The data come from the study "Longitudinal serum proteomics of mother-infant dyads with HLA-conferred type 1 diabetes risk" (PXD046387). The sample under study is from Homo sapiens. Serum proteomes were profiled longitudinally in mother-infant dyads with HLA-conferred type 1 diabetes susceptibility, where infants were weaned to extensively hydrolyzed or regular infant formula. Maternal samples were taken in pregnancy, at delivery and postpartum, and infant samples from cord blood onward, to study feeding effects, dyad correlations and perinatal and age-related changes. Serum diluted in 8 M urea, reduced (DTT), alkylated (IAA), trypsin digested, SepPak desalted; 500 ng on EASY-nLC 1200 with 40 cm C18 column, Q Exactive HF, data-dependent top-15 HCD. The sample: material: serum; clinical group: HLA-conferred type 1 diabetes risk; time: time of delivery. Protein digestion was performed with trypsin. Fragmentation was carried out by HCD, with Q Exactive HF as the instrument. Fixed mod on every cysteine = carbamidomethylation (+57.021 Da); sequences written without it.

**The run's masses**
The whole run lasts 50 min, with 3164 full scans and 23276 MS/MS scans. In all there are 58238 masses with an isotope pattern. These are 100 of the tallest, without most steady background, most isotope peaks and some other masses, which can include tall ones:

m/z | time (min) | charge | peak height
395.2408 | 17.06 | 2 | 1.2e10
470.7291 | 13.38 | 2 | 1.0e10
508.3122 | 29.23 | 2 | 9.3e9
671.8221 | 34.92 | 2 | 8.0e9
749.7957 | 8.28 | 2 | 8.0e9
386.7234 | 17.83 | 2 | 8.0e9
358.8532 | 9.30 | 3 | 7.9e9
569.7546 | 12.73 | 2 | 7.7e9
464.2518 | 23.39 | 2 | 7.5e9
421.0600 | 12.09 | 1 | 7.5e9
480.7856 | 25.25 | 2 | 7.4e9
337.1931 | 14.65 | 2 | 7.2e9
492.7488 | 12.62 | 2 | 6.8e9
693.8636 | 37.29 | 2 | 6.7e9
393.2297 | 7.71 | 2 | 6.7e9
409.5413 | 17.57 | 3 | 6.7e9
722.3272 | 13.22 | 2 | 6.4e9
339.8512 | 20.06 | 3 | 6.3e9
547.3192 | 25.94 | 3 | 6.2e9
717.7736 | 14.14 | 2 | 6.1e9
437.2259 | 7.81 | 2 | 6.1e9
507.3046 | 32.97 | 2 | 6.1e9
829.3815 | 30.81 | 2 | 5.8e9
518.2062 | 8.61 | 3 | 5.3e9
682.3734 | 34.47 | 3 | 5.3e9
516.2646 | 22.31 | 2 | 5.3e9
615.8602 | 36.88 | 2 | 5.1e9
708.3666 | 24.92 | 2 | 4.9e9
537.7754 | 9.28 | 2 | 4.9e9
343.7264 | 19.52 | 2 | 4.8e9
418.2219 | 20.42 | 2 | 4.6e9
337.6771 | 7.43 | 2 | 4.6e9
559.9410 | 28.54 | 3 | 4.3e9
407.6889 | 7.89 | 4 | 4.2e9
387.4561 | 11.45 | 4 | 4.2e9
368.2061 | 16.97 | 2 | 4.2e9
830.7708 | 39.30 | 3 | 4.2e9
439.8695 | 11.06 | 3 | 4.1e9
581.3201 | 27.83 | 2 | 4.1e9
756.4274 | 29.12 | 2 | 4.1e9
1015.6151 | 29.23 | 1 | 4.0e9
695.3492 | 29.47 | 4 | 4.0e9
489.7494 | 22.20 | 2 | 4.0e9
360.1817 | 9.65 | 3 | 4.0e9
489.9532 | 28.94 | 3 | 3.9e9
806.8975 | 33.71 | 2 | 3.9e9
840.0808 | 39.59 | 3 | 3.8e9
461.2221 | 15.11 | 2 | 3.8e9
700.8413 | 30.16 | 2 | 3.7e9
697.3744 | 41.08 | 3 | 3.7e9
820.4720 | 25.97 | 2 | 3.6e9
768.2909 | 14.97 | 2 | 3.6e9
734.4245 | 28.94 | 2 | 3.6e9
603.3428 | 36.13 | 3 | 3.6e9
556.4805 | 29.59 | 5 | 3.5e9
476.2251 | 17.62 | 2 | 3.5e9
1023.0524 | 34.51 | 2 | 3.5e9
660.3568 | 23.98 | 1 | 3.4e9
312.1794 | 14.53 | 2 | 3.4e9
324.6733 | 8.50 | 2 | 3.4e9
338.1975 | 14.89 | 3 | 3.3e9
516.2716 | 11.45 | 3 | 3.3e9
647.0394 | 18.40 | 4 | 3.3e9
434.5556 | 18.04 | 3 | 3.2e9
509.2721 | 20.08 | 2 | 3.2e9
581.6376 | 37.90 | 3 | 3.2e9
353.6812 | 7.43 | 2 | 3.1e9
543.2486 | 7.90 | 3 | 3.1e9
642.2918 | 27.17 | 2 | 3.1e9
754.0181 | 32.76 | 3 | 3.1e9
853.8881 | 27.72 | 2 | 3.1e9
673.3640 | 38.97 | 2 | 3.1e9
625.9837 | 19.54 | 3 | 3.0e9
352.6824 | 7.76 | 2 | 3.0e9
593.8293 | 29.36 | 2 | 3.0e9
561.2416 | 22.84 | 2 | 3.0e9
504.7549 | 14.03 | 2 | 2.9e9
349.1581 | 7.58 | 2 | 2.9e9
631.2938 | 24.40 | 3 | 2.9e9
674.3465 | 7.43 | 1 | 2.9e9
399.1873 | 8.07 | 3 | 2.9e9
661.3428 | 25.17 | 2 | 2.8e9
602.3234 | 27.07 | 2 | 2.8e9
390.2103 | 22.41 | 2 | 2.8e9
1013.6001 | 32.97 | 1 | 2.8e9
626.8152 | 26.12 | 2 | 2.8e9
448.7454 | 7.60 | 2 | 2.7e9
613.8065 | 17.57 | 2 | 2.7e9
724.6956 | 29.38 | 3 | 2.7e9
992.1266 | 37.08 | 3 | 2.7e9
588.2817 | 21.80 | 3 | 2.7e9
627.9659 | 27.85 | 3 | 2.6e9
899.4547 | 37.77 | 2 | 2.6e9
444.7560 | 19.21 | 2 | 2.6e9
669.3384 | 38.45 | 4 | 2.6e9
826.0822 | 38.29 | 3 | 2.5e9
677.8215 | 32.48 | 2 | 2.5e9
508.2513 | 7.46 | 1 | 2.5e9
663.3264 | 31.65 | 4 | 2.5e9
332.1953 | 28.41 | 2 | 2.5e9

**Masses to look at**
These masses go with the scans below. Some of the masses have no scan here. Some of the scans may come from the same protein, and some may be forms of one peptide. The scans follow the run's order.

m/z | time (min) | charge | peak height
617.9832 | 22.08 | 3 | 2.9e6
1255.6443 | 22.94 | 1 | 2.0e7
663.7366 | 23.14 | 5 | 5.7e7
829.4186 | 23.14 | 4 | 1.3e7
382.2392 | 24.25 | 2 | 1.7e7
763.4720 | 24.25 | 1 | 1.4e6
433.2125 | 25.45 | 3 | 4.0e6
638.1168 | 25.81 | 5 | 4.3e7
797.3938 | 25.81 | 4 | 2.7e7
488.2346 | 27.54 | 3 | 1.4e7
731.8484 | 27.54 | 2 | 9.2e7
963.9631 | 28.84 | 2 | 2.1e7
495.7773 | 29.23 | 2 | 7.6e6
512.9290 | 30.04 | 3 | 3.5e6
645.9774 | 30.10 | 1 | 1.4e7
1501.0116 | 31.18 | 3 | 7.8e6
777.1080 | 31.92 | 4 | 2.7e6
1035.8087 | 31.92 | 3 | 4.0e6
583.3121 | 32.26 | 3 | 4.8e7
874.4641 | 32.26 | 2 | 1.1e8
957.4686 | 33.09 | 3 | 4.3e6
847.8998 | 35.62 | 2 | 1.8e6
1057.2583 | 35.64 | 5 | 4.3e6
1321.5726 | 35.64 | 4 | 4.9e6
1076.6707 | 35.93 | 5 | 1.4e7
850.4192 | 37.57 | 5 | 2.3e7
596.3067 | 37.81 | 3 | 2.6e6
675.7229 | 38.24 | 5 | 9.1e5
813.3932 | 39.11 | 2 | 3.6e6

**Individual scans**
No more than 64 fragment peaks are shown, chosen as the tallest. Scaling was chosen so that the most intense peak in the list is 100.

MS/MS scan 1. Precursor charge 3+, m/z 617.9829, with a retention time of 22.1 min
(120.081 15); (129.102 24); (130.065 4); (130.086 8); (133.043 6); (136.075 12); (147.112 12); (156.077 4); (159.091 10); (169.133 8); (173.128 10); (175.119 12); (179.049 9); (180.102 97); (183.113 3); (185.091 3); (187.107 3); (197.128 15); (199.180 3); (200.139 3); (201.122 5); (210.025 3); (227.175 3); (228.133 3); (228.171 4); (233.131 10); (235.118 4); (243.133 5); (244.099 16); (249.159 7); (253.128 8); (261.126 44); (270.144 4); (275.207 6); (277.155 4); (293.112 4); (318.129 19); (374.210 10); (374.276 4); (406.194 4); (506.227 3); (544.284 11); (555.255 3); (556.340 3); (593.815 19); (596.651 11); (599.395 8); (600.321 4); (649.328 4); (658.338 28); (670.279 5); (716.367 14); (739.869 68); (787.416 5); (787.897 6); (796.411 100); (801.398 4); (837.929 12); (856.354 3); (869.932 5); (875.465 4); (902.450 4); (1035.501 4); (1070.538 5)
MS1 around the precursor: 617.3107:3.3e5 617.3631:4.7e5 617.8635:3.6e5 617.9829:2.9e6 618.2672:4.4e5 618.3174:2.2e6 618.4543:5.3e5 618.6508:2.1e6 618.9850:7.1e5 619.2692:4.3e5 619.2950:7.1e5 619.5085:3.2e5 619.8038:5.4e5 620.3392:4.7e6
Matched peaks: y1 at 175.119, y7 at 716.367, y10 2+ at 544.284, y11 2+ at 593.815, y12 2+ at 658.338, y13 2+ at 739.869, y14 2+ at 796.411, y15 2+ at 869.932, b2 at 261.126, b3 at 374.210, y10-NH3 at 1070.538, y12-H2O 2+ at 649.328, y14-NH3 2+ at 787.897, y15-CH4SO 2+ at 837.929, b2-CH4SO at 197.128, a2 at 233.131, parent-CH4SO 3+ at 596.651, internal PS at 185.091, internal VS at 187.107, internal IY-CO at 249.159, internal IY at 277.155, internal YE at 293.112, internal IYE at 406.194, imm(Y) at 136.075
Candidate: LM[+15.9949]IYEVSNR[+14.0157]PSGVSNR (0.85)

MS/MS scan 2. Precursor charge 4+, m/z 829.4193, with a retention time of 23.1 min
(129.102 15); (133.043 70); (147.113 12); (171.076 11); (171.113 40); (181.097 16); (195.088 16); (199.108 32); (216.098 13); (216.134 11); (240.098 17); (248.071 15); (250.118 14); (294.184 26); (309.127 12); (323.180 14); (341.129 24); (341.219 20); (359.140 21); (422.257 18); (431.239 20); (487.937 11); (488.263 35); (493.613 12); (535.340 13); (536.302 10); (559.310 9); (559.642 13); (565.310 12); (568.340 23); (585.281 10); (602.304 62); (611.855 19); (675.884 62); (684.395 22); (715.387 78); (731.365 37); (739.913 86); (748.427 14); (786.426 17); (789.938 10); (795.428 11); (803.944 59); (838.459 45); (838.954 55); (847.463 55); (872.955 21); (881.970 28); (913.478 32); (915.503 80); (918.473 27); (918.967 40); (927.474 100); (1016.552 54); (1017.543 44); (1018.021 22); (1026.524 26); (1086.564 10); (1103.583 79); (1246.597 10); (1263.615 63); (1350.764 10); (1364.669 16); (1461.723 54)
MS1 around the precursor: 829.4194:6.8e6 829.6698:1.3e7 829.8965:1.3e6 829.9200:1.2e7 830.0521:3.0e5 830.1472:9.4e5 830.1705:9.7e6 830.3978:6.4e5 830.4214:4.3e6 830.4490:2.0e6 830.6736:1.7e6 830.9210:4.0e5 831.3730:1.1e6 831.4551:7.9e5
Matched peaks: y1 at 147.113, y2 at 294.184, y3 at 431.239, y4 at 488.263, y5 at 602.304, y6 at 715.387, y8 at 915.503, y9 at 1016.552, y10 at 1103.583, y11 at 1263.615, y12 at 1364.669, y13 at 1461.723, y13 2+ at 731.365, b3 at 323.180, b5 at 535.340, b10 2+ at 568.340, b11 2+ at 611.855, b12 at 1350.764, b12 2+ at 675.884, b13 2+ at 739.913, b13 3+ at 493.613, b14 2+ at 803.944, b14 3+ at 536.302, b15 2+ at 847.463, b15 3+ at 565.310, b16 2+ at 927.474, b18 2+ at 1026.524, y1-H2O at 129.102, y5-NH3 at 585.281, y10-NH3 at 1086.564, y11-NH3 at 1246.597, b14-NH3 2+ at 795.428, b15-H2O 2+ at 838.459, b15-NH3 2+ at 838.954, b16-H2O 2+ at 918.473, b16-NH3 2+ at 918.967, b18-NH3 2+ at 1018.021, internal PT-CO at 171.113, internal PT-H2O at 181.097, internal GH at 195.088, internal PT at 199.108, internal SQ at 216.098, internal SC at 248.071, internal CPT-H2O at 341.129, internal LLN at 341.219, internal CPT at 359.140, imm(C(cam)) at 133.043
Candidate: KGHVLFRPTVSQQQSCPTCSTSLLNGHFK (0.99)

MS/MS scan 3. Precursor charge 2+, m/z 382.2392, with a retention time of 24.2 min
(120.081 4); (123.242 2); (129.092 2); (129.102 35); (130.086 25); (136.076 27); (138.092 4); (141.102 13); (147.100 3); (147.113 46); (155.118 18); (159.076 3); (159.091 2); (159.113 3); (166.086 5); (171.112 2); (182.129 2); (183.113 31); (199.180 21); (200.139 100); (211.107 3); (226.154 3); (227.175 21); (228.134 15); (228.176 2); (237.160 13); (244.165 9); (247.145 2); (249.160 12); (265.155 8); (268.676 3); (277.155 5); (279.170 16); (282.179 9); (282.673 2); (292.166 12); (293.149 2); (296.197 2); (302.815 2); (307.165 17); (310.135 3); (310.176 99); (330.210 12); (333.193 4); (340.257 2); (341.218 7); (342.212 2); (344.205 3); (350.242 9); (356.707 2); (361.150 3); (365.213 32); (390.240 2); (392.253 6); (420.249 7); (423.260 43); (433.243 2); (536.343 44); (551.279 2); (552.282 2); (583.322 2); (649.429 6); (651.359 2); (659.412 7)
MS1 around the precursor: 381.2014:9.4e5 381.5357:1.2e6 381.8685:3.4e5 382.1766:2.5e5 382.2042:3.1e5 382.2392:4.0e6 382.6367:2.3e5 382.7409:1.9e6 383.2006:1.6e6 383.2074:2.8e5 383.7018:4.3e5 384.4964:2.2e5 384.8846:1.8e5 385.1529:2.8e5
Matched peaks: y1 at 147.113, y2 at 310.176, y3 at 423.260, y4 at 536.343, y4 2+ at 268.676, y5 at 649.429, b3 at 228.134, b4 at 341.218, y1-H2O at 129.102, y1-NH3 at 130.086, y2-H2O at 292.166, y2-NH3 at 293.149, a3 at 200.139, internal GI at 171.112, internal IL-CO at 199.180, internal IL at 227.175, internal IY-CO at 249.160, internal IY at 277.155, internal ILI at 340.257, internal LIY at 390.240, imm(Y) at 136.076, internal IL iso1 at 228.176
Candidate: GGILIYK (0.98)

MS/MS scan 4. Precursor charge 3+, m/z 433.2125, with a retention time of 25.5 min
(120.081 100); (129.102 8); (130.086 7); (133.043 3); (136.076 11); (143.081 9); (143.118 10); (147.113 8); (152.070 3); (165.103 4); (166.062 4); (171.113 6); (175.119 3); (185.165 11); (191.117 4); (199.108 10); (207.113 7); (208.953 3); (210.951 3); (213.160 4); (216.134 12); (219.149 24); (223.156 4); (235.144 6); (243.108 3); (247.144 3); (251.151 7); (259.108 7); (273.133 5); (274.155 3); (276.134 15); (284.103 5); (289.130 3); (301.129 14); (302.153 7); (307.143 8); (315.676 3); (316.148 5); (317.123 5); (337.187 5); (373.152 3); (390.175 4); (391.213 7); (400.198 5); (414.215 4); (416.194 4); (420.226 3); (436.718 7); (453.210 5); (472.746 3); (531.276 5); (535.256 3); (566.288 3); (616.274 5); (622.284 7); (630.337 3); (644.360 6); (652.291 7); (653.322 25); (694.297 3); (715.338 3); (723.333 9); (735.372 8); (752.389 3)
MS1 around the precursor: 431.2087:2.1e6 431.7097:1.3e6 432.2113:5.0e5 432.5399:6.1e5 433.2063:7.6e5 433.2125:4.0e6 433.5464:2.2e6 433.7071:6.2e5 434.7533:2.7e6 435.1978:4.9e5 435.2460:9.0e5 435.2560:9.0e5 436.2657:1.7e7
Matched peaks: y1 at 147.113, y2 at 307.143, y3 at 420.226, y4 at 535.256, y5 at 622.284, y6 at 735.372, b2 at 247.144, y1-H2O at 129.102, y1-NH3 at 130.086, y2-H2O at 289.130, b4-H2O 2+ at 273.133, a2 at 219.149, internal LSD at 316.148, internal VYH[+15.9949] at 416.194, imm(F) at 120.081, imm(C(cam)) at 133.043, imm(Y) at 136.076
Candidate: FVYH[+15.9949]LSDLCK (0.55)

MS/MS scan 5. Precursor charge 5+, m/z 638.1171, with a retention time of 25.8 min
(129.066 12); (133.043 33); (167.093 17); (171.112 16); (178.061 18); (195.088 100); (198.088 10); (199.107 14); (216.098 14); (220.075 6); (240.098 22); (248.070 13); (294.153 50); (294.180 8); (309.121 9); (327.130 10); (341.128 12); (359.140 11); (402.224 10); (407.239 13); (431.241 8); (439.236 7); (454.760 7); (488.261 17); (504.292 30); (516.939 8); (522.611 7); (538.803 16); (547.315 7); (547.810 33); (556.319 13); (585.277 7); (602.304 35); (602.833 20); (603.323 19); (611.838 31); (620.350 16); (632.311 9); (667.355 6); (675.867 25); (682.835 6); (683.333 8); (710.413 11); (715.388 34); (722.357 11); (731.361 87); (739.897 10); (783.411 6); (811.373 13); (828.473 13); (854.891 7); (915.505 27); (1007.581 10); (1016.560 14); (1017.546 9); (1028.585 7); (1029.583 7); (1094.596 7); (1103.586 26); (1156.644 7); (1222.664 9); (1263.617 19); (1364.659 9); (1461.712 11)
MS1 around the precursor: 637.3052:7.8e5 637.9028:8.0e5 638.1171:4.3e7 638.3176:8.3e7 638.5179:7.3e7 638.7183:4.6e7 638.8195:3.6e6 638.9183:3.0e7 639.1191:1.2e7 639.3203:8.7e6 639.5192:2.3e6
Against scan 2, the neutral mass is about 128.10 Da lighter. The peaks in common include scan 2's y6, y8, y9, y10, y11, y12, y13 and y13 2+. Shifted by that mass, divided by the ion's charge: that scan's b3 to 195.088 (b2 here), b5 to 407.239 (b4 here), b10 2+ to 504.292 (b9 2+ here), b11 2+ to 547.810 (b10 2+ here), b12 to 1222.664 (b11 here).
Matched peaks: y2 at 294.180, y3 at 431.241, y4 at 488.261, y5 at 602.304, y6 at 715.388, y7 at 828.473, y8 at 915.505, y9 at 1016.560, y10 at 1103.586, y11 at 1263.617, y11 2+ at 632.311, y12 at 1364.659, y12 2+ at 682.835, y13 at 1461.712, y13 2+ at 731.361, y14 2+ at 811.373, y15 2+ at 854.891, b2 at 195.088, b3 at 294.153, b4 at 407.239, b6 at 710.413, b8 2+ at 454.760, b9 at 1007.581, b9 2+ at 504.292, b10 2+ at 547.810, b11 at 1222.664, b11 2+ at 611.838, b12 2+ at 675.867, b13 2+ at 739.897, b14 2+ at 783.411, b14 3+ at 522.611, y5-NH3 at 585.277, y13-H2O 2+ at 722.357, b10-H2O 2+ at 538.803, b11-H2O 2+ at 602.833, b11-NH3 2+ at 603.323, b12-NH3 2+ at 667.355, a2 at 167.093, internal PT-CO at 171.112, internal SQ-H2O at 198.088, internal PT at 199.107, internal SQ at 216.098, internal SC-CO at 220.075, internal SC at 248.070, internal CPT-H2O at 341.128, internal CPT at 359.140, imm(C(cam)) at 133.043, y12 2+ iso1 at 683.333
Candidate: GHVLFRPTVSQQQSCPTCSTSLLNGHFK (0.99)

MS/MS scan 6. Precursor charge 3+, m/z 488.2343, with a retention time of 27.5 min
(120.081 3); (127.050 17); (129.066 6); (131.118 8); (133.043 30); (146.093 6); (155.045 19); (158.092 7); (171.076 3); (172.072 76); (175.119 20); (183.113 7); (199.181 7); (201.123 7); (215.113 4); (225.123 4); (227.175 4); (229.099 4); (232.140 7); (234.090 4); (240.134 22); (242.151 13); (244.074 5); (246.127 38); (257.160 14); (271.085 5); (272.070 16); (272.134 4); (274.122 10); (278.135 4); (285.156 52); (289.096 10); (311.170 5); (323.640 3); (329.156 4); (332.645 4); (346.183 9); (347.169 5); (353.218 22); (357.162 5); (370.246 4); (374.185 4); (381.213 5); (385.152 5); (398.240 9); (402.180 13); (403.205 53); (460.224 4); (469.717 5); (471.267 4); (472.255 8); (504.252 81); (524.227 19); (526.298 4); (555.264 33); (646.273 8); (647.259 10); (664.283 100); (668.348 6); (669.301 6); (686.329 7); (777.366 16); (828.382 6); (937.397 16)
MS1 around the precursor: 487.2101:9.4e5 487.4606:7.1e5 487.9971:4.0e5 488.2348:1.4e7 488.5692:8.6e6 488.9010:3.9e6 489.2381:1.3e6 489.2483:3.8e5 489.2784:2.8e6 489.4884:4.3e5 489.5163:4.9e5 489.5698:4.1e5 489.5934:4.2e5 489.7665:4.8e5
Matched peaks: y1 at 175.119, y2 at 232.140, y3 at 346.183, y4 at 403.205, y5 at 504.252, y6 at 664.283, y6 2+ at 332.645, y7 at 777.366, y8 at 937.397, b2 at 172.072, b3 at 285.156, b4 at 398.240, b5 at 526.298, b6 at 686.329, y1-NH3 at 158.092, y2-NH3 at 215.113, y3-NH3 at 329.156, y6-H2O at 646.273, y6-NH3 at 647.259, y6-H2O 2+ at 323.640, y9-H2O 2+ at 524.227, b2-NH3 at 155.045, b4-NH3 at 381.213, b6-NH3 at 669.301, a3 at 257.160, a4 at 370.246, internal LL-CO at 199.181, internal LL at 227.175, internal LQ at 242.151, internal CI-CO at 246.127, internal CI at 274.122, internal QC at 289.096, internal LQC at 402.180, imm(C(cam)) at 133.043
Candidate: GNLLQCICTGNGR (0.99)

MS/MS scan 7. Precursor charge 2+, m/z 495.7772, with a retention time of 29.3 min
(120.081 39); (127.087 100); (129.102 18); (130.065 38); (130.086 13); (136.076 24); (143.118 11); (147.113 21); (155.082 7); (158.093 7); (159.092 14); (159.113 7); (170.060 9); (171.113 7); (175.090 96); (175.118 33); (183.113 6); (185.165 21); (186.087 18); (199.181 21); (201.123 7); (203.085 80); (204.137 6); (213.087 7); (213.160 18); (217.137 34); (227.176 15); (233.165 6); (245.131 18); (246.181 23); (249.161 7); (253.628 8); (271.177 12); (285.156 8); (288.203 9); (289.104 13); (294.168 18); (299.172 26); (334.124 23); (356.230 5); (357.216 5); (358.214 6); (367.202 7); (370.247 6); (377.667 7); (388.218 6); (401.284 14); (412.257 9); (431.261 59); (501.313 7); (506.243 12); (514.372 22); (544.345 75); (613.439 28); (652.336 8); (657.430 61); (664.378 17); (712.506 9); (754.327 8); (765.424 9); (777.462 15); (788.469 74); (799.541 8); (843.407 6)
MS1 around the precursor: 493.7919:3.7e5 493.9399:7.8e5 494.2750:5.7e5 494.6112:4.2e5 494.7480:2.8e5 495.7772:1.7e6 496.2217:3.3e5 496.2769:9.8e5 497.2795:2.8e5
Matched peaks: y1 at 147.113, y2 at 246.181, y4 at 431.261, y5 at 544.345, y6 at 657.430, y7 at 788.469, b2 at 203.085, b3 at 334.124, y1-H2O at 129.102, y1-NH3 at 130.086, y3-H2O at 356.230, y3-NH3 at 357.216, a2 at 175.090, internal GQV at 285.156, internal LGQ at 299.172, internal MLL at 358.214, internal LLGQ at 412.257
Candidate: AMMLLGQVK (0.99)

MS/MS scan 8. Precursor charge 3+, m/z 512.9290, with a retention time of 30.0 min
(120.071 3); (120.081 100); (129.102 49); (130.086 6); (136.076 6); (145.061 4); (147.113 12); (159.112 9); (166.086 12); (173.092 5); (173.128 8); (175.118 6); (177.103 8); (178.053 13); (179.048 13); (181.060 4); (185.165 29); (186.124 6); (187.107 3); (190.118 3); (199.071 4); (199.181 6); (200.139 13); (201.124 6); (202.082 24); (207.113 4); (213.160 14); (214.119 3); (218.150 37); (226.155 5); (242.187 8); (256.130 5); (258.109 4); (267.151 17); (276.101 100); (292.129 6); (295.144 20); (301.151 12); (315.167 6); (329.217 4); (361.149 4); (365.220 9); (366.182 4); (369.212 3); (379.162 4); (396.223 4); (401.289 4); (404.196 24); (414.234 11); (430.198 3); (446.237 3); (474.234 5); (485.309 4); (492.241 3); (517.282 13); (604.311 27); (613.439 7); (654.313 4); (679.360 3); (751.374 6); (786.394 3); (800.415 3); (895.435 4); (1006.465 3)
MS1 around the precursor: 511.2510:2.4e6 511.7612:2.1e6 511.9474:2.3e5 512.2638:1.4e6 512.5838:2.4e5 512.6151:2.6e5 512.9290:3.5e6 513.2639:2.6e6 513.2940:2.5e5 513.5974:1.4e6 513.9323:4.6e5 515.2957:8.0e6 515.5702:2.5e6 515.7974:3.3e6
Matched peaks: y1 at 179.048, y2 at 276.101, y3 at 404.196, y4 at 517.282, y5 at 604.311, y6 at 751.374, y8 at 895.435, b2 at 213.160, b4 at 414.234, b8 at 786.394, y9-H2O at 1006.465, b4-H2O at 396.223, a2 at 185.165, internal SG at 145.061, internal LS-CO at 173.128, internal NV-CO at 186.124, internal LS at 201.124, internal SN at 202.082, internal NV at 214.119, internal KP at 226.155, internal LK at 242.187, internal SGF at 292.129, internal SNV at 301.151, internal LSN at 315.167, internal SLK at 329.217, internal SGFS at 379.162, imm(F) at 120.081
Candidate: VLSNVESGFSLKPC (0.99)

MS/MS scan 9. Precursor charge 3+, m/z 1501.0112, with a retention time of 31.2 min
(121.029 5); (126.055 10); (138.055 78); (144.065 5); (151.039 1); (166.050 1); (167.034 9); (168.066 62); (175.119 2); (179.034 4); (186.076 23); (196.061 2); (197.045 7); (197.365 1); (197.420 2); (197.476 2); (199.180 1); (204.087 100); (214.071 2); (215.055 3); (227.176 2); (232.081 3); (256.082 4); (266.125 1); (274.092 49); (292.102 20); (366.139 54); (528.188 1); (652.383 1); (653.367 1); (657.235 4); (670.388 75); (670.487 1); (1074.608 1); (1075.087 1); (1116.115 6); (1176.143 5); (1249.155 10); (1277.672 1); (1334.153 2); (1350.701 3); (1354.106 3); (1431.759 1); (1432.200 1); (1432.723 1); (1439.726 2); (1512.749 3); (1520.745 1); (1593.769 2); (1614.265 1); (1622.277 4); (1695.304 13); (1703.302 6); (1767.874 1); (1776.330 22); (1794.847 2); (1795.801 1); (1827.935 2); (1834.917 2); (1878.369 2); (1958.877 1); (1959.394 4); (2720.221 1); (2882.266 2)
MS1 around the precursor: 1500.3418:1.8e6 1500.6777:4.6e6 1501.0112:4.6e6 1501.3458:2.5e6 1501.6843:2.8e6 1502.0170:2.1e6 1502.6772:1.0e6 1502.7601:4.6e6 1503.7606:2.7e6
Matched peaks: none
Candidate: no reliable match

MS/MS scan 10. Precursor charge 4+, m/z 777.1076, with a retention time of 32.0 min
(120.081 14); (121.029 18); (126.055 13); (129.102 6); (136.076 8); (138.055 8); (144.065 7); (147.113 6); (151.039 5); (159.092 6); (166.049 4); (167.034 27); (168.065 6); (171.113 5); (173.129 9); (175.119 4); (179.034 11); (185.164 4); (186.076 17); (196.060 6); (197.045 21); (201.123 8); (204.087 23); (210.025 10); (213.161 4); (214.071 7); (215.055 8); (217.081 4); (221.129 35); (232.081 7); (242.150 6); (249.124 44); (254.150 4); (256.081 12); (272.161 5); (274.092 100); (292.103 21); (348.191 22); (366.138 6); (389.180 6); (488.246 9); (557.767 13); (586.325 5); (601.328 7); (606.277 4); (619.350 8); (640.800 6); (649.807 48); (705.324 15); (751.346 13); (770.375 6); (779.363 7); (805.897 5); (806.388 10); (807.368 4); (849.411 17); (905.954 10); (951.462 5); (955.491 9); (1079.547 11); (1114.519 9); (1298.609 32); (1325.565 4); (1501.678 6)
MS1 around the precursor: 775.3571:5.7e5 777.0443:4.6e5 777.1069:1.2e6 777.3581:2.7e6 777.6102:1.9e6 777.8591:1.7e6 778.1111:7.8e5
Matched peaks: y1 at 175.119, y7 at 779.363, y10 at 1114.519, y10 2+ at 557.767, y12 at 1298.609, y12 2+ at 649.807, y14 2+ at 770.375, y15 2+ at 805.897, y16 2+ at 849.411, y17 2+ at 905.954, y18 2+ at 955.491, b2 at 249.124, b3 at 348.191, b6 at 619.350, y12-H2O 2+ at 640.800, y13-NH3 2+ at 705.324, b6-H2O at 601.328, a2 at 221.129, HexNAc fragment at 138.055, HexNAc fragment at 144.065, HexNAc-2H2O at 168.065, HexNAc-H2O at 186.076, HexNAc at 204.087, NeuAc-H2O at 274.092, NeuAc at 292.103, HexHexNAc at 366.138, Y0 2+ at 1079.547, internal LS-CO at 173.129, internal VL-CO at 185.164, internal LS at 201.123, internal VL at 213.161, internal LQ at 242.150, internal LSA-H2O at 254.150, internal LSA at 272.161, imm(F) at 120.081
Candidate: TFVLSALQPSPTHSSSNTQR + O-linked sugar of composition HexNAc1Hex1NeuAc2 (+947.323 Da) (site open) (0.90)

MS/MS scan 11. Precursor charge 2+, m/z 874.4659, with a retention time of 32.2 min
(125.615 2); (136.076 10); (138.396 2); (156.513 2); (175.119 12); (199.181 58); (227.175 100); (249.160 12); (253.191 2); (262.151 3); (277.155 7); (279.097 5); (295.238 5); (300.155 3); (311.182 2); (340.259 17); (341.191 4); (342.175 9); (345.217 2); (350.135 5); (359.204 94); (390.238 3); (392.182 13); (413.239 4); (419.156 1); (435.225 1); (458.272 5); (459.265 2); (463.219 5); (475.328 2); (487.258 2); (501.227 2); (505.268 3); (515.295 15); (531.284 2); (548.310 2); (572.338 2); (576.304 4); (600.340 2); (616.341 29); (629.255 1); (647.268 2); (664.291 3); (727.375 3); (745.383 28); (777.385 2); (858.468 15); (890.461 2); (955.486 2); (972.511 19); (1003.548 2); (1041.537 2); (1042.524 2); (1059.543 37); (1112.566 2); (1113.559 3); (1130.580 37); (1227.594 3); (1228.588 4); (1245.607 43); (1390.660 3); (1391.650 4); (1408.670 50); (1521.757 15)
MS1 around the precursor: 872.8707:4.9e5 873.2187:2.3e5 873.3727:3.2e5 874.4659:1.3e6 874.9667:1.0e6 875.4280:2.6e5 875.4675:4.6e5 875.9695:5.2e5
Matched peaks: y1 at 175.119, y2 at 262.151, y3 at 359.204, y4 at 458.272, y5 at 515.295, y6 at 616.341, y7 at 745.383, y8 at 858.468, y9 at 972.511, y10 at 1059.543, y11 at 1130.580, y12 at 1245.607, y13 at 1408.670, y14 at 1521.757, b2 at 227.175, b3 at 340.259, b8 at 890.461, b9 at 1003.548, y3-H2O at 341.191, y3-NH3 at 342.175, y7-H2O at 727.375, y9-NH3 at 955.486, y10-H2O at 1041.537, y10-NH3 at 1042.524, y11-H2O at 1112.566, y11-NH3 at 1113.559, y12-H2O at 1227.594, y12-NH3 at 1228.588, y13-H2O at 1390.660, y13-NH3 at 1391.650, b5-H2O at 600.340, a2 at 199.181, internal IY-CO at 249.160, internal IY at 277.155, internal YD at 279.097, internal YDA at 350.135, internal LIY at 390.238, internal IYD at 392.182, internal IYDA at 463.219, internal LIYD at 505.268, imm(Y) at 136.076
Candidate: LLIYDASNLETGVPSR (0.99)

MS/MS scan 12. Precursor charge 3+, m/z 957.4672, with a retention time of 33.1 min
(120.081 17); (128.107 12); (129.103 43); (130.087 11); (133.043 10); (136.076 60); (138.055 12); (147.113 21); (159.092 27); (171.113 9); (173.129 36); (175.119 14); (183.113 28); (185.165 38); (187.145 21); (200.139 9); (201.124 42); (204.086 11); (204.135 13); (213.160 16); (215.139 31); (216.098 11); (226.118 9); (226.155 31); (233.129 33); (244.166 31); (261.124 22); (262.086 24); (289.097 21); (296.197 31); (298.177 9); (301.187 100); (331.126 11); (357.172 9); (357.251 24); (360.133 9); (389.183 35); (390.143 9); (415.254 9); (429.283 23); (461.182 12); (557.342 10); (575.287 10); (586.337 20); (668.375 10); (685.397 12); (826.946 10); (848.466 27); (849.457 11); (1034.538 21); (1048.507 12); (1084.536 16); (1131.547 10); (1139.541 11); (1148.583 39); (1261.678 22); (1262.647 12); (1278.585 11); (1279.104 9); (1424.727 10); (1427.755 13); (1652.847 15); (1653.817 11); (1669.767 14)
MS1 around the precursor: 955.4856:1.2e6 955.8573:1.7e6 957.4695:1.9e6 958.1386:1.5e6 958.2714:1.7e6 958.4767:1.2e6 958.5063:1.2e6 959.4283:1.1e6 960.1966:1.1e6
Matched peaks: y1 at 147.113, y2 at 204.135, y3 at 301.187, y4 at 429.283, y5 at 557.342, y6 at 685.397, y7 at 848.466, y8 at 1034.538, y9 at 1148.583, y10 at 1261.678, y11 at 1424.727, y13 at 1653.817, y18 2+ at 1084.536, y21 2+ at 1279.104, b2 at 201.124, b4 at 415.254, b5 at 575.287, y1-H2O at 129.103, y1-NH3 at 130.087, y6-NH3 at 668.375, y9-NH3 at 1131.547, y19-H2O 2+ at 1139.541, b2-H2O at 183.113, b3-H2O at 296.197, a2 at 173.129, internal TI-CO at 187.145, internal TI at 215.139, internal SQ at 216.098, internal KP at 226.155, internal TC at 262.086, internal CQ at 289.097, internal SQD at 331.126, internal CQA at 360.133, internal TCQ at 390.143, internal TCQA at 461.182, imm(C(cam)) at 133.043, imm(Y) at 136.076, imm(W) at 159.092
Candidate: VTITCQASQDIS[+27.9949]NYLNWYQQKPGK (0.75) / VTITCQAS[+27.9949]QDISNYLNWYQQKPGK (0.10)
The doubt is over which residue is modified.

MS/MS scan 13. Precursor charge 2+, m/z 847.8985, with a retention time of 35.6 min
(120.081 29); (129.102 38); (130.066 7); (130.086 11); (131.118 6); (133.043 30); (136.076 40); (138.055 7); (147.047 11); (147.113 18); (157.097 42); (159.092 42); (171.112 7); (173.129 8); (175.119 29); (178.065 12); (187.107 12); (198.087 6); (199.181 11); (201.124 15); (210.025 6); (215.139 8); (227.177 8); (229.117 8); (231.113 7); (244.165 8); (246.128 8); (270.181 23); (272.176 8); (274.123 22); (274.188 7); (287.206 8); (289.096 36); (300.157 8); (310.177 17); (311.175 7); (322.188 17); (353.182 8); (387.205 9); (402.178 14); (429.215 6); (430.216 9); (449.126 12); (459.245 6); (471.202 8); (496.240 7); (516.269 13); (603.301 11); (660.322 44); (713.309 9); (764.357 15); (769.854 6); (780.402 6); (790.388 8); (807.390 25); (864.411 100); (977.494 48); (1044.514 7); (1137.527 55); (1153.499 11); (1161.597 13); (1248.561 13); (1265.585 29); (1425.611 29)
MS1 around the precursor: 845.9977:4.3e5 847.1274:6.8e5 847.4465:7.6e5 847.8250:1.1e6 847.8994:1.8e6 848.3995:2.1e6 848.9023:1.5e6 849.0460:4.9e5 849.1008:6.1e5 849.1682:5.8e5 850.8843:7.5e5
Matched peaks: y1 at 175.119, y2 at 322.188, y3 at 459.245, y4 at 516.269, y5 at 603.301, y6 at 660.322, y7 at 807.390, y8 at 864.411, y9 at 977.494, y10 at 1137.527, y11 at 1265.585, y12 at 1425.611, y12 2+ at 713.309, y13 2+ at 769.854, b1 at 157.097, b2 at 270.181, b3 at 430.216, y11-NH3 at 1248.561, a1 at 129.102, internal LG at 171.112, internal LC-CO at 246.128, internal LC at 274.123, internal CQ at 289.096, internal LCQ at 402.178, internal CQC at 449.126, imm(F) at 120.081, imm(C(cam)) at 133.043
Candidate: [+43.0058]-LLCQCLGFGSGHFR (0.85)

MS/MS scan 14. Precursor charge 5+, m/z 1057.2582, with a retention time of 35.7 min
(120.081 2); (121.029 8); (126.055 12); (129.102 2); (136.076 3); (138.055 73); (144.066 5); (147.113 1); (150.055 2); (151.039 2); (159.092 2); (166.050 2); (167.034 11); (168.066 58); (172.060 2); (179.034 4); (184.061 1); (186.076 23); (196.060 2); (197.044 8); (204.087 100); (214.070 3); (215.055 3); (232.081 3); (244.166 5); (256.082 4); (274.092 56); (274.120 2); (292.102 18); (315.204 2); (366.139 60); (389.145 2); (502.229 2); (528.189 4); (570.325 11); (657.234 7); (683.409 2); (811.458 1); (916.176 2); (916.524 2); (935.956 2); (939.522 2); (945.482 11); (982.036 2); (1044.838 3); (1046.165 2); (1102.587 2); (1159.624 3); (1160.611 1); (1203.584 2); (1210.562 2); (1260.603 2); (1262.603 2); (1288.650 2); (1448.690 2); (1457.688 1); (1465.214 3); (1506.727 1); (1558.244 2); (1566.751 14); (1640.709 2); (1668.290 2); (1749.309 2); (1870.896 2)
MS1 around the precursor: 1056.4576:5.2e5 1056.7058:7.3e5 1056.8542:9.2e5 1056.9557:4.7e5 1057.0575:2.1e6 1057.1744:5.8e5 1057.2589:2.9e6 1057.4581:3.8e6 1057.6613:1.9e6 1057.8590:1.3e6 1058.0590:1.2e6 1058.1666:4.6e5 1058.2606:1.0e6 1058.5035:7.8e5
Matched peaks: y1 at 147.113, b2 at 274.120, b3 at 389.145, b4 at 502.229, b16 at 1870.896, b16 2+ at 935.956, y1-H2O at 129.102, y11-NH3 at 1260.603, b21-H2O 2+ at 1203.584, HexNAc fragment at 138.055, HexNAc fragment at 144.066, HexNAc-2H2O at 168.066, HexNAc-H2O at 186.076, HexNAc at 204.087, NeuAc-H2O at 274.092, NeuAc at 292.102, HexHexNAc at 366.139, Hex2HexNAc at 528.189, HexHexNAcNeuAc at 657.234, Y1 3+ at 1044.838, Y0 2+ at 1465.214, Y1 2+ at 1566.751, Y2 2+ at 1668.290, Y3 2+ at 1749.309, imm(F) at 120.081
Candidate: ICDLLVANNHFAHFFAPQN[+2350.8304]LTNMNK selected as M+2 (0.90)

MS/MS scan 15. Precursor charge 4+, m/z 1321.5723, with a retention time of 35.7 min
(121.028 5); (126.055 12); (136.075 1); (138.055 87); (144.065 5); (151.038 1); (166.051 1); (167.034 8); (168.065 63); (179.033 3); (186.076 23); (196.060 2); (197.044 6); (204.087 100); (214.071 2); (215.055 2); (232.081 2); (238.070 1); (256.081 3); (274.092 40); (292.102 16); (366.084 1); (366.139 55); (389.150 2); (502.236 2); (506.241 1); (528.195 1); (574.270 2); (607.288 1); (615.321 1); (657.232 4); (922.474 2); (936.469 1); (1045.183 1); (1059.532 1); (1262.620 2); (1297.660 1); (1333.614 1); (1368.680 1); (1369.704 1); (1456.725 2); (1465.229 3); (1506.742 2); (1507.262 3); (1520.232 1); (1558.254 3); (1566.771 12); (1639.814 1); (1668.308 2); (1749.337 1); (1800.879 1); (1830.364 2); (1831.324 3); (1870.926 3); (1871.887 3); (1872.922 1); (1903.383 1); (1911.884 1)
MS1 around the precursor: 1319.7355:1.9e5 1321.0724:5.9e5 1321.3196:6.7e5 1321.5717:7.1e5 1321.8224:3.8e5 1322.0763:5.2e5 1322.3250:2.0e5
Matched peaks: y4 at 506.241, y5 at 607.288, y9 at 1059.532, b3 at 389.150, b4 at 502.236, b5 at 615.321, b11 at 1297.660, b12 at 1368.680, b16 at 1870.926, y22-NH3 2+ at 1262.620, HexNAc fragment at 138.055, HexNAc fragment at 144.065, HexNAc-2H2O at 168.065, HexNAc-H2O at 186.076, HexNAc at 204.087, HexHexNAc at 366.139, Hex2HexNAc at 528.195, Y0 2+ at 1465.229, Y1 2+ at 1566.771, Y2 2+ at 1668.308, Y3 2+ at 1749.337, Y4 2+ at 1830.364
Candidate: ICDLLVANNHFAHFFAPQNLTNMNK with an N-glycan of about 2353 Da, composition not settled, taking the precursor as the M+1 isotope peak (0.90)

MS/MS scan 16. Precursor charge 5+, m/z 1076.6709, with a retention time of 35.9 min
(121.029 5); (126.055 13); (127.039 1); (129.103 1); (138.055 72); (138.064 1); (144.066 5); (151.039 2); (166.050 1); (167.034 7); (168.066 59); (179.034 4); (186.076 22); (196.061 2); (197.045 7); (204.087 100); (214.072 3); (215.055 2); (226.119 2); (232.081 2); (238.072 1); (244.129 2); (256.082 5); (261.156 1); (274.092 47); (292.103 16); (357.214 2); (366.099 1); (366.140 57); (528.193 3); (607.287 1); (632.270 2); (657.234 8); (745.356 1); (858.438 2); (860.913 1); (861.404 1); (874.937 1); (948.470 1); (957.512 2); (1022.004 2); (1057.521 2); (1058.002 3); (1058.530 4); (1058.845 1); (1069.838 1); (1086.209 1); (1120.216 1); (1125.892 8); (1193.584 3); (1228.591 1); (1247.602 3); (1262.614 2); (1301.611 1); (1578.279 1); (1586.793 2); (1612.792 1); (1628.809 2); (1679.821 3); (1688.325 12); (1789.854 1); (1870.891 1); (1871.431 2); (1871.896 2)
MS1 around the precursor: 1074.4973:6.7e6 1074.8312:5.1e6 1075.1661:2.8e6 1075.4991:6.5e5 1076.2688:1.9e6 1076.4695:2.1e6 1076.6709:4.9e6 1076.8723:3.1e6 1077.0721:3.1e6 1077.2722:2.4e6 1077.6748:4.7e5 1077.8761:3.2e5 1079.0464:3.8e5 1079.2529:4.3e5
Matched peaks: y2 at 261.156, y5 at 607.287, b2 at 244.129, b3 at 357.214, b5 at 632.270, b6 at 745.356, b7 at 858.438, b8 at 957.512, b15 2+ at 874.937, b16 2+ at 948.470, b17 2+ at 1022.004, b18 2+ at 1057.521, y1-H2O at 129.103, b2-H2O at 226.119, HexNAc fragment at 138.055, HexNAc fragment at 144.066, HexNAc-2H2O at 168.066, HexNAc-H2O at 186.076, HexNAc at 204.087, NeuAc-H2O at 274.092, NeuAc at 292.103, HexHexNAc at 366.140, Hex2HexNAc at 528.193, HexHexNAcNeuAc at 657.234, Y1 3+ at 1125.892, Y2 3+ at 1193.584, Y3 3+ at 1247.602, Y4 3+ at 1301.611, Y0 2+ at 1586.793, Y1 2+ at 1688.325, Y2 2+ at 1789.854, Y3 2+ at 1870.891
Candidate: DKICDLLVANNHFAHFFAPQN[+2204.7724]LTNMNK selected as M+2 (0.90)

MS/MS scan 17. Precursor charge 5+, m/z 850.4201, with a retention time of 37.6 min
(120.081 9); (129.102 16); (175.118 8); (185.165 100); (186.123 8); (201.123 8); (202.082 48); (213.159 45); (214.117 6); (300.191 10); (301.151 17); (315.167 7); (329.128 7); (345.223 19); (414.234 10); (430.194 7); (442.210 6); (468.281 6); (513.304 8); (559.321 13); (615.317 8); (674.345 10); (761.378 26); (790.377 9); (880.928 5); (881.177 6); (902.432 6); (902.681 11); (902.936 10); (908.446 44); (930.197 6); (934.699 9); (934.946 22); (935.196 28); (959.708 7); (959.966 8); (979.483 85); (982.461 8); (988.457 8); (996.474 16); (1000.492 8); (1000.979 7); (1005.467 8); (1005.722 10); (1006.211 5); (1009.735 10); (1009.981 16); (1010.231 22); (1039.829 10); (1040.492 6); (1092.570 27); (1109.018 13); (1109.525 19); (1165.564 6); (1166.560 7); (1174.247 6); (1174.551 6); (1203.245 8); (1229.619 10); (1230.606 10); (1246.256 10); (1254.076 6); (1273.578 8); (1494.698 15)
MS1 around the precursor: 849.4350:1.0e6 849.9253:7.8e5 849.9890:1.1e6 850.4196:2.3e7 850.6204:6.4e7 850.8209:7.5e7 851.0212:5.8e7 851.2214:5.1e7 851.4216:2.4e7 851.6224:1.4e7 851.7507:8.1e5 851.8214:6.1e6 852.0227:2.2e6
Matched peaks: y1 at 175.118, y3 at 345.223, y5 at 559.321, y6 at 674.345, y7 at 761.378, y8 at 908.446, y9 at 979.483, y10 at 1092.570, y11 at 1229.619, y11 2+ at 615.317, y17 2+ at 1000.492, y19 2+ at 1109.018, y20 2+ at 1165.564, y26 3+ at 996.474, b2 at 213.159, b3 at 300.191, b4 at 414.234, b5 at 513.304, a2 at 185.165, internal NV-CO at 186.123, internal LS at 201.123, internal SN at 202.082, internal NV at 214.117, internal SNV at 301.151, internal LSN at 315.167, internal PCA at 329.128, internal SNVE at 430.194, internal PCAL at 442.210, imm(F) at 120.081, y19 2+ iso1 at 1109.525
Candidate: VLSNVESGFSLKPCALSEIGCHMNIFQHLAFSDVDVAR (0.90)

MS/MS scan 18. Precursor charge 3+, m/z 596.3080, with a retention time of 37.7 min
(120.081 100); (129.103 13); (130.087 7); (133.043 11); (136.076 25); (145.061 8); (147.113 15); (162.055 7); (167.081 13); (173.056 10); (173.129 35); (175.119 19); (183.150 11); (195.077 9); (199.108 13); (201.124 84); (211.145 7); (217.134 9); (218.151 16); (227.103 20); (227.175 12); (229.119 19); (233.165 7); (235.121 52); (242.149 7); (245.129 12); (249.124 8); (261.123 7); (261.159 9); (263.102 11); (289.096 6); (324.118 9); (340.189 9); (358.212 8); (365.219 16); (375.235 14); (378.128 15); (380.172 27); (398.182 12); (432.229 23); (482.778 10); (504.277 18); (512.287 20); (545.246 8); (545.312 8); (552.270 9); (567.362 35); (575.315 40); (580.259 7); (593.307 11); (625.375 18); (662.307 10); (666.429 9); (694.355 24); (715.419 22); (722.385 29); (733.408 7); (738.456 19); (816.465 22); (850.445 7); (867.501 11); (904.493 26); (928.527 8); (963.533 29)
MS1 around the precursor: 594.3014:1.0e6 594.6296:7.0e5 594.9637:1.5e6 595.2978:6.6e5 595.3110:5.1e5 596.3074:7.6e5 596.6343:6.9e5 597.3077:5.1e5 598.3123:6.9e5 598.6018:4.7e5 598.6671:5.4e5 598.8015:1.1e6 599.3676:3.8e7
Matched peaks: y1 at 175.119, y3 at 375.235, y5 at 593.307, y6 at 694.355, y8 at 904.493, y15 2+ at 850.445, b2 at 201.124, y3-NH3 at 358.212, y4-NH3 2+ at 245.129, a2 at 173.129, imm(F) at 120.081, imm(Y) at 136.076
Candidate: SLDYGFVTPLTSMSIR (0.80)

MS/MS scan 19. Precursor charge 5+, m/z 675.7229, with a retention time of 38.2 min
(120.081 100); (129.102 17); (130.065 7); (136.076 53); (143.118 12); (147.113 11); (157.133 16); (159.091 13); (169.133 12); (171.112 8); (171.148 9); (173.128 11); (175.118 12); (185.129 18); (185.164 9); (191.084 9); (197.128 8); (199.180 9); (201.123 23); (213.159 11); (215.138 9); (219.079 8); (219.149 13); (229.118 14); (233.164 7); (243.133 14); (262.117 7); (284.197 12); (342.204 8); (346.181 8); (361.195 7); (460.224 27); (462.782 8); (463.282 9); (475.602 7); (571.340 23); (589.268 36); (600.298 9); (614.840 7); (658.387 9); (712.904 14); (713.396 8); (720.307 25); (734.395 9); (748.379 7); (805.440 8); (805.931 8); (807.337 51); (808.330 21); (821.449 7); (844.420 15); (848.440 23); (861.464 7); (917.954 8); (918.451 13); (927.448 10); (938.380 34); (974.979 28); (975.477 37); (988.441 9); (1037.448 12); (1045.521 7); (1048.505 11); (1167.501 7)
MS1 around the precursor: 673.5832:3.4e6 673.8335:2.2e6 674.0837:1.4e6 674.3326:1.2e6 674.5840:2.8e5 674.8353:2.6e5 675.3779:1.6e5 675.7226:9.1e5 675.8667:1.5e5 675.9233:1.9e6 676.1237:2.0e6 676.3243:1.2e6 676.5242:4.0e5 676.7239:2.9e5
Matched peaks: y1 at 175.118, y3 at 346.181, y4 at 460.224, y5 at 589.268, y6 at 720.307, y7 at 807.337, y8 at 938.380, y9 at 1037.448, b3 at 361.195, b5 at 571.340, b6 at 734.395, b7 at 848.440, b15 2+ at 844.420, b16 2+ at 917.954, b17 2+ at 974.979, b18 2+ at 1048.505, internal LG-CO at 143.118, internal LG at 171.112, internal MS-CO at 191.084, internal EV-CO at 201.123, internal LE-CO at 215.138, internal MS at 219.079, internal EV at 229.118, internal LE at 243.133, internal FN at 262.117, internal LEV at 342.204, imm(F) at 120.081, imm(Y) at 136.076, b16 2+ iso1 at 918.451, b17 2+ iso1 at 975.477
Candidate: GRFPLYNLGFGHNVDFNFLEVMSMENNGR (0.99)

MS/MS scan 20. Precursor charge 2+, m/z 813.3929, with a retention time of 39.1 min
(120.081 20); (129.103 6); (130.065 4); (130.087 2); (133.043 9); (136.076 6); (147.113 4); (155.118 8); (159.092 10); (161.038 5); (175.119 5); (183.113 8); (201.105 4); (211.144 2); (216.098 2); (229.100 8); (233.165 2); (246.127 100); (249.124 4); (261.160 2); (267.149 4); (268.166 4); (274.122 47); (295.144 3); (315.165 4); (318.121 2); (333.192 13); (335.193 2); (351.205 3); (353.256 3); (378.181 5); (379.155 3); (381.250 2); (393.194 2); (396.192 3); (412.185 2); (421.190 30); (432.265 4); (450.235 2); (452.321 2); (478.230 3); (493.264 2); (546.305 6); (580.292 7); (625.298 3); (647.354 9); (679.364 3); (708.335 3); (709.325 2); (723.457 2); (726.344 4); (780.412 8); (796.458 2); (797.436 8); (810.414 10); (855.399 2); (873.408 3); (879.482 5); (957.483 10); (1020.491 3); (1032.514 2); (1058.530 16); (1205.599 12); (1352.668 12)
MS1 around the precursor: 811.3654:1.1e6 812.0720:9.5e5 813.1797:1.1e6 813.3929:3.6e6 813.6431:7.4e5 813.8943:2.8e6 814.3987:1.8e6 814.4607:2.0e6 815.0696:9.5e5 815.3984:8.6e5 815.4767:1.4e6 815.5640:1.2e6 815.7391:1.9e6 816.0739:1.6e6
Matched peaks: y1 at 147.113, y2 at 333.192, y3 at 432.265, y4 at 546.305, y5 at 647.354, y6 at 810.414, y7 at 957.483, y8 at 1058.530, y9 at 1205.599, y10 at 1352.668, b2 at 274.122, b3 at 421.190, y1-H2O at 129.103, y1-NH3 at 130.087, a1 at 133.043, a2 at 246.127, a3 at 393.194, internal TN at 216.098, internal LF-CO at 233.165, internal FT at 249.124, internal LF at 261.160, internal FF-CO at 267.149, internal FF at 295.144, internal TNV at 315.165, internal FFT-H2O at 378.181, internal FFT at 396.192, internal TFY at 412.185, internal YTNV at 478.230, imm(F) at 120.081, imm(Y) at 136.076, imm(W) at 159.092
Candidate: CLFFTFYTNVWK (0.99)

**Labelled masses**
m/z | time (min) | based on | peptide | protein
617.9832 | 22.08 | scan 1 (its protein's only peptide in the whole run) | LM[+15.9949]IYEVSNR[+14.0157]PSGVSNR | IGLV2-14 (rests on one peptide)
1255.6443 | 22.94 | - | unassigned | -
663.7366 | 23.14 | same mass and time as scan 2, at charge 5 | KGHVLFRPTVSQQQSCPTCSTSLLNGHFK | ITIH1
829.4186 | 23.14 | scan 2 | KGHVLFRPTVSQQQSCPTCSTSLLNGHFK | ITIH1
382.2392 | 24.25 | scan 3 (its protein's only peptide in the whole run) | GGILIYK | PTPN4 (rests on one peptide)
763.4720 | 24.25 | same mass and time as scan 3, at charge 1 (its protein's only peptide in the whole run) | GGILIYK | PTPN4 (rests on one peptide)
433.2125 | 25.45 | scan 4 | FVYH[+15.9949]LSDLCK (uncertain) | JCHAIN, if the peptide is right
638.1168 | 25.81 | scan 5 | GHVLFRPTVSQQQSCPTCSTSLLNGHFK | ITIH1
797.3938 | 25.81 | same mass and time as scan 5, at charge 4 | GHVLFRPTVSQQQSCPTCSTSLLNGHFK | ITIH1
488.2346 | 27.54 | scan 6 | GNLLQCICTGNGR | FN1
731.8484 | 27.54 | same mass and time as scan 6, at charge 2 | GNLLQCICTGNGR | FN1
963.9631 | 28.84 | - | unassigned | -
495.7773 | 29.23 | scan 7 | AMMLLGQVK | CETP
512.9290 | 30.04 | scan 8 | VLSNVESGFSLKPC | KLKB1
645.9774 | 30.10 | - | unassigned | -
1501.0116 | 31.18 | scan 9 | unassigned | -
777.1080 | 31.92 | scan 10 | TFVLSALQPSPTHSSSNTQR plus O-linked sugar of composition HexNAc1Hex1NeuAc2 (+947.323 Da), site not determined | ITIH1
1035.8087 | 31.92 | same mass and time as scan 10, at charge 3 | TFVLSALQPSPTHSSSNTQR + O-linked sugar of composition HexNAc1Hex1NeuAc2 (+947.323 Da) (site open) | ITIH1
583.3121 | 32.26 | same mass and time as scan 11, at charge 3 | LLIYDASNLETGVPSR | IGKV1-33
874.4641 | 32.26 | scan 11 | LLIYDASNLETGVPSR | IGKV1-33
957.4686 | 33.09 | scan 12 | VTITCQASQDIS[+27.9949]NYLNWYQQKPGK (site uncertain) | IGKV1-33
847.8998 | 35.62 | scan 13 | [+43.0058]-LLCQCLGFGSGHFR | FN1
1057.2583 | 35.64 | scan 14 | ICDLLVANNHFAHFFAPQN[+2350.8304]LTNMNK selected as M+2 | ITIH1
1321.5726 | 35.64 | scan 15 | ICDLLVANNHFAHFFAPQNLTNMNK plus an N-glycan near 2353 Da; its composition is open, taking the precursor as the M+1 isotope peak | ITIH1
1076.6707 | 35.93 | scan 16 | DKICDLLVANNHFAHFFAPQN[+2204.7724]LTNMNK selected as M+2 | ITIH1
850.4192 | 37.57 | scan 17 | VLSNVESGFSLKPCALSEIGCHMNIFQHLAFSDVDVAR | KLKB1
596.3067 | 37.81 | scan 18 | SLDYGFVTPLTSMSIR (uncertain) | ITIH1, if the peptide is right
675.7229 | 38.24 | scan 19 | GRFPLYNLGFGHNVDFNFLEVMSMENNGR | ITIH1
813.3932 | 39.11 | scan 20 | CLFFTFYTNVWK | KLKB1

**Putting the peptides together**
- Scans 2, 5, 10, 14, 15, 16 and 19: 6 peptides of Inter-alpha-trypsin inhibitor heavy chain H1 (ITIH1, P19827). These scans cover residues 229-257, 265-291, 426-454 and 642-661 of its 911 residues. Scan 18 may belong here too.
- Scans 6 and 13: 2 peptides of Fibronectin (FN1, P02751). These scans cover residues 253-265 and 2322-2335 of its 2477 residues.
- Scans 8, 17 and 20: 3 peptides of Plasma kallikrein (KLKB1, P03952). These scans cover residues 181-218 and 237-248 of its 638 residues.
- Scans 11 and 12: 2 peptides of Immunoglobulin kappa variable 1-33 (IGKV1-33, P01594). These scans cover residues 41-64 and 68-83 of its 117 residues.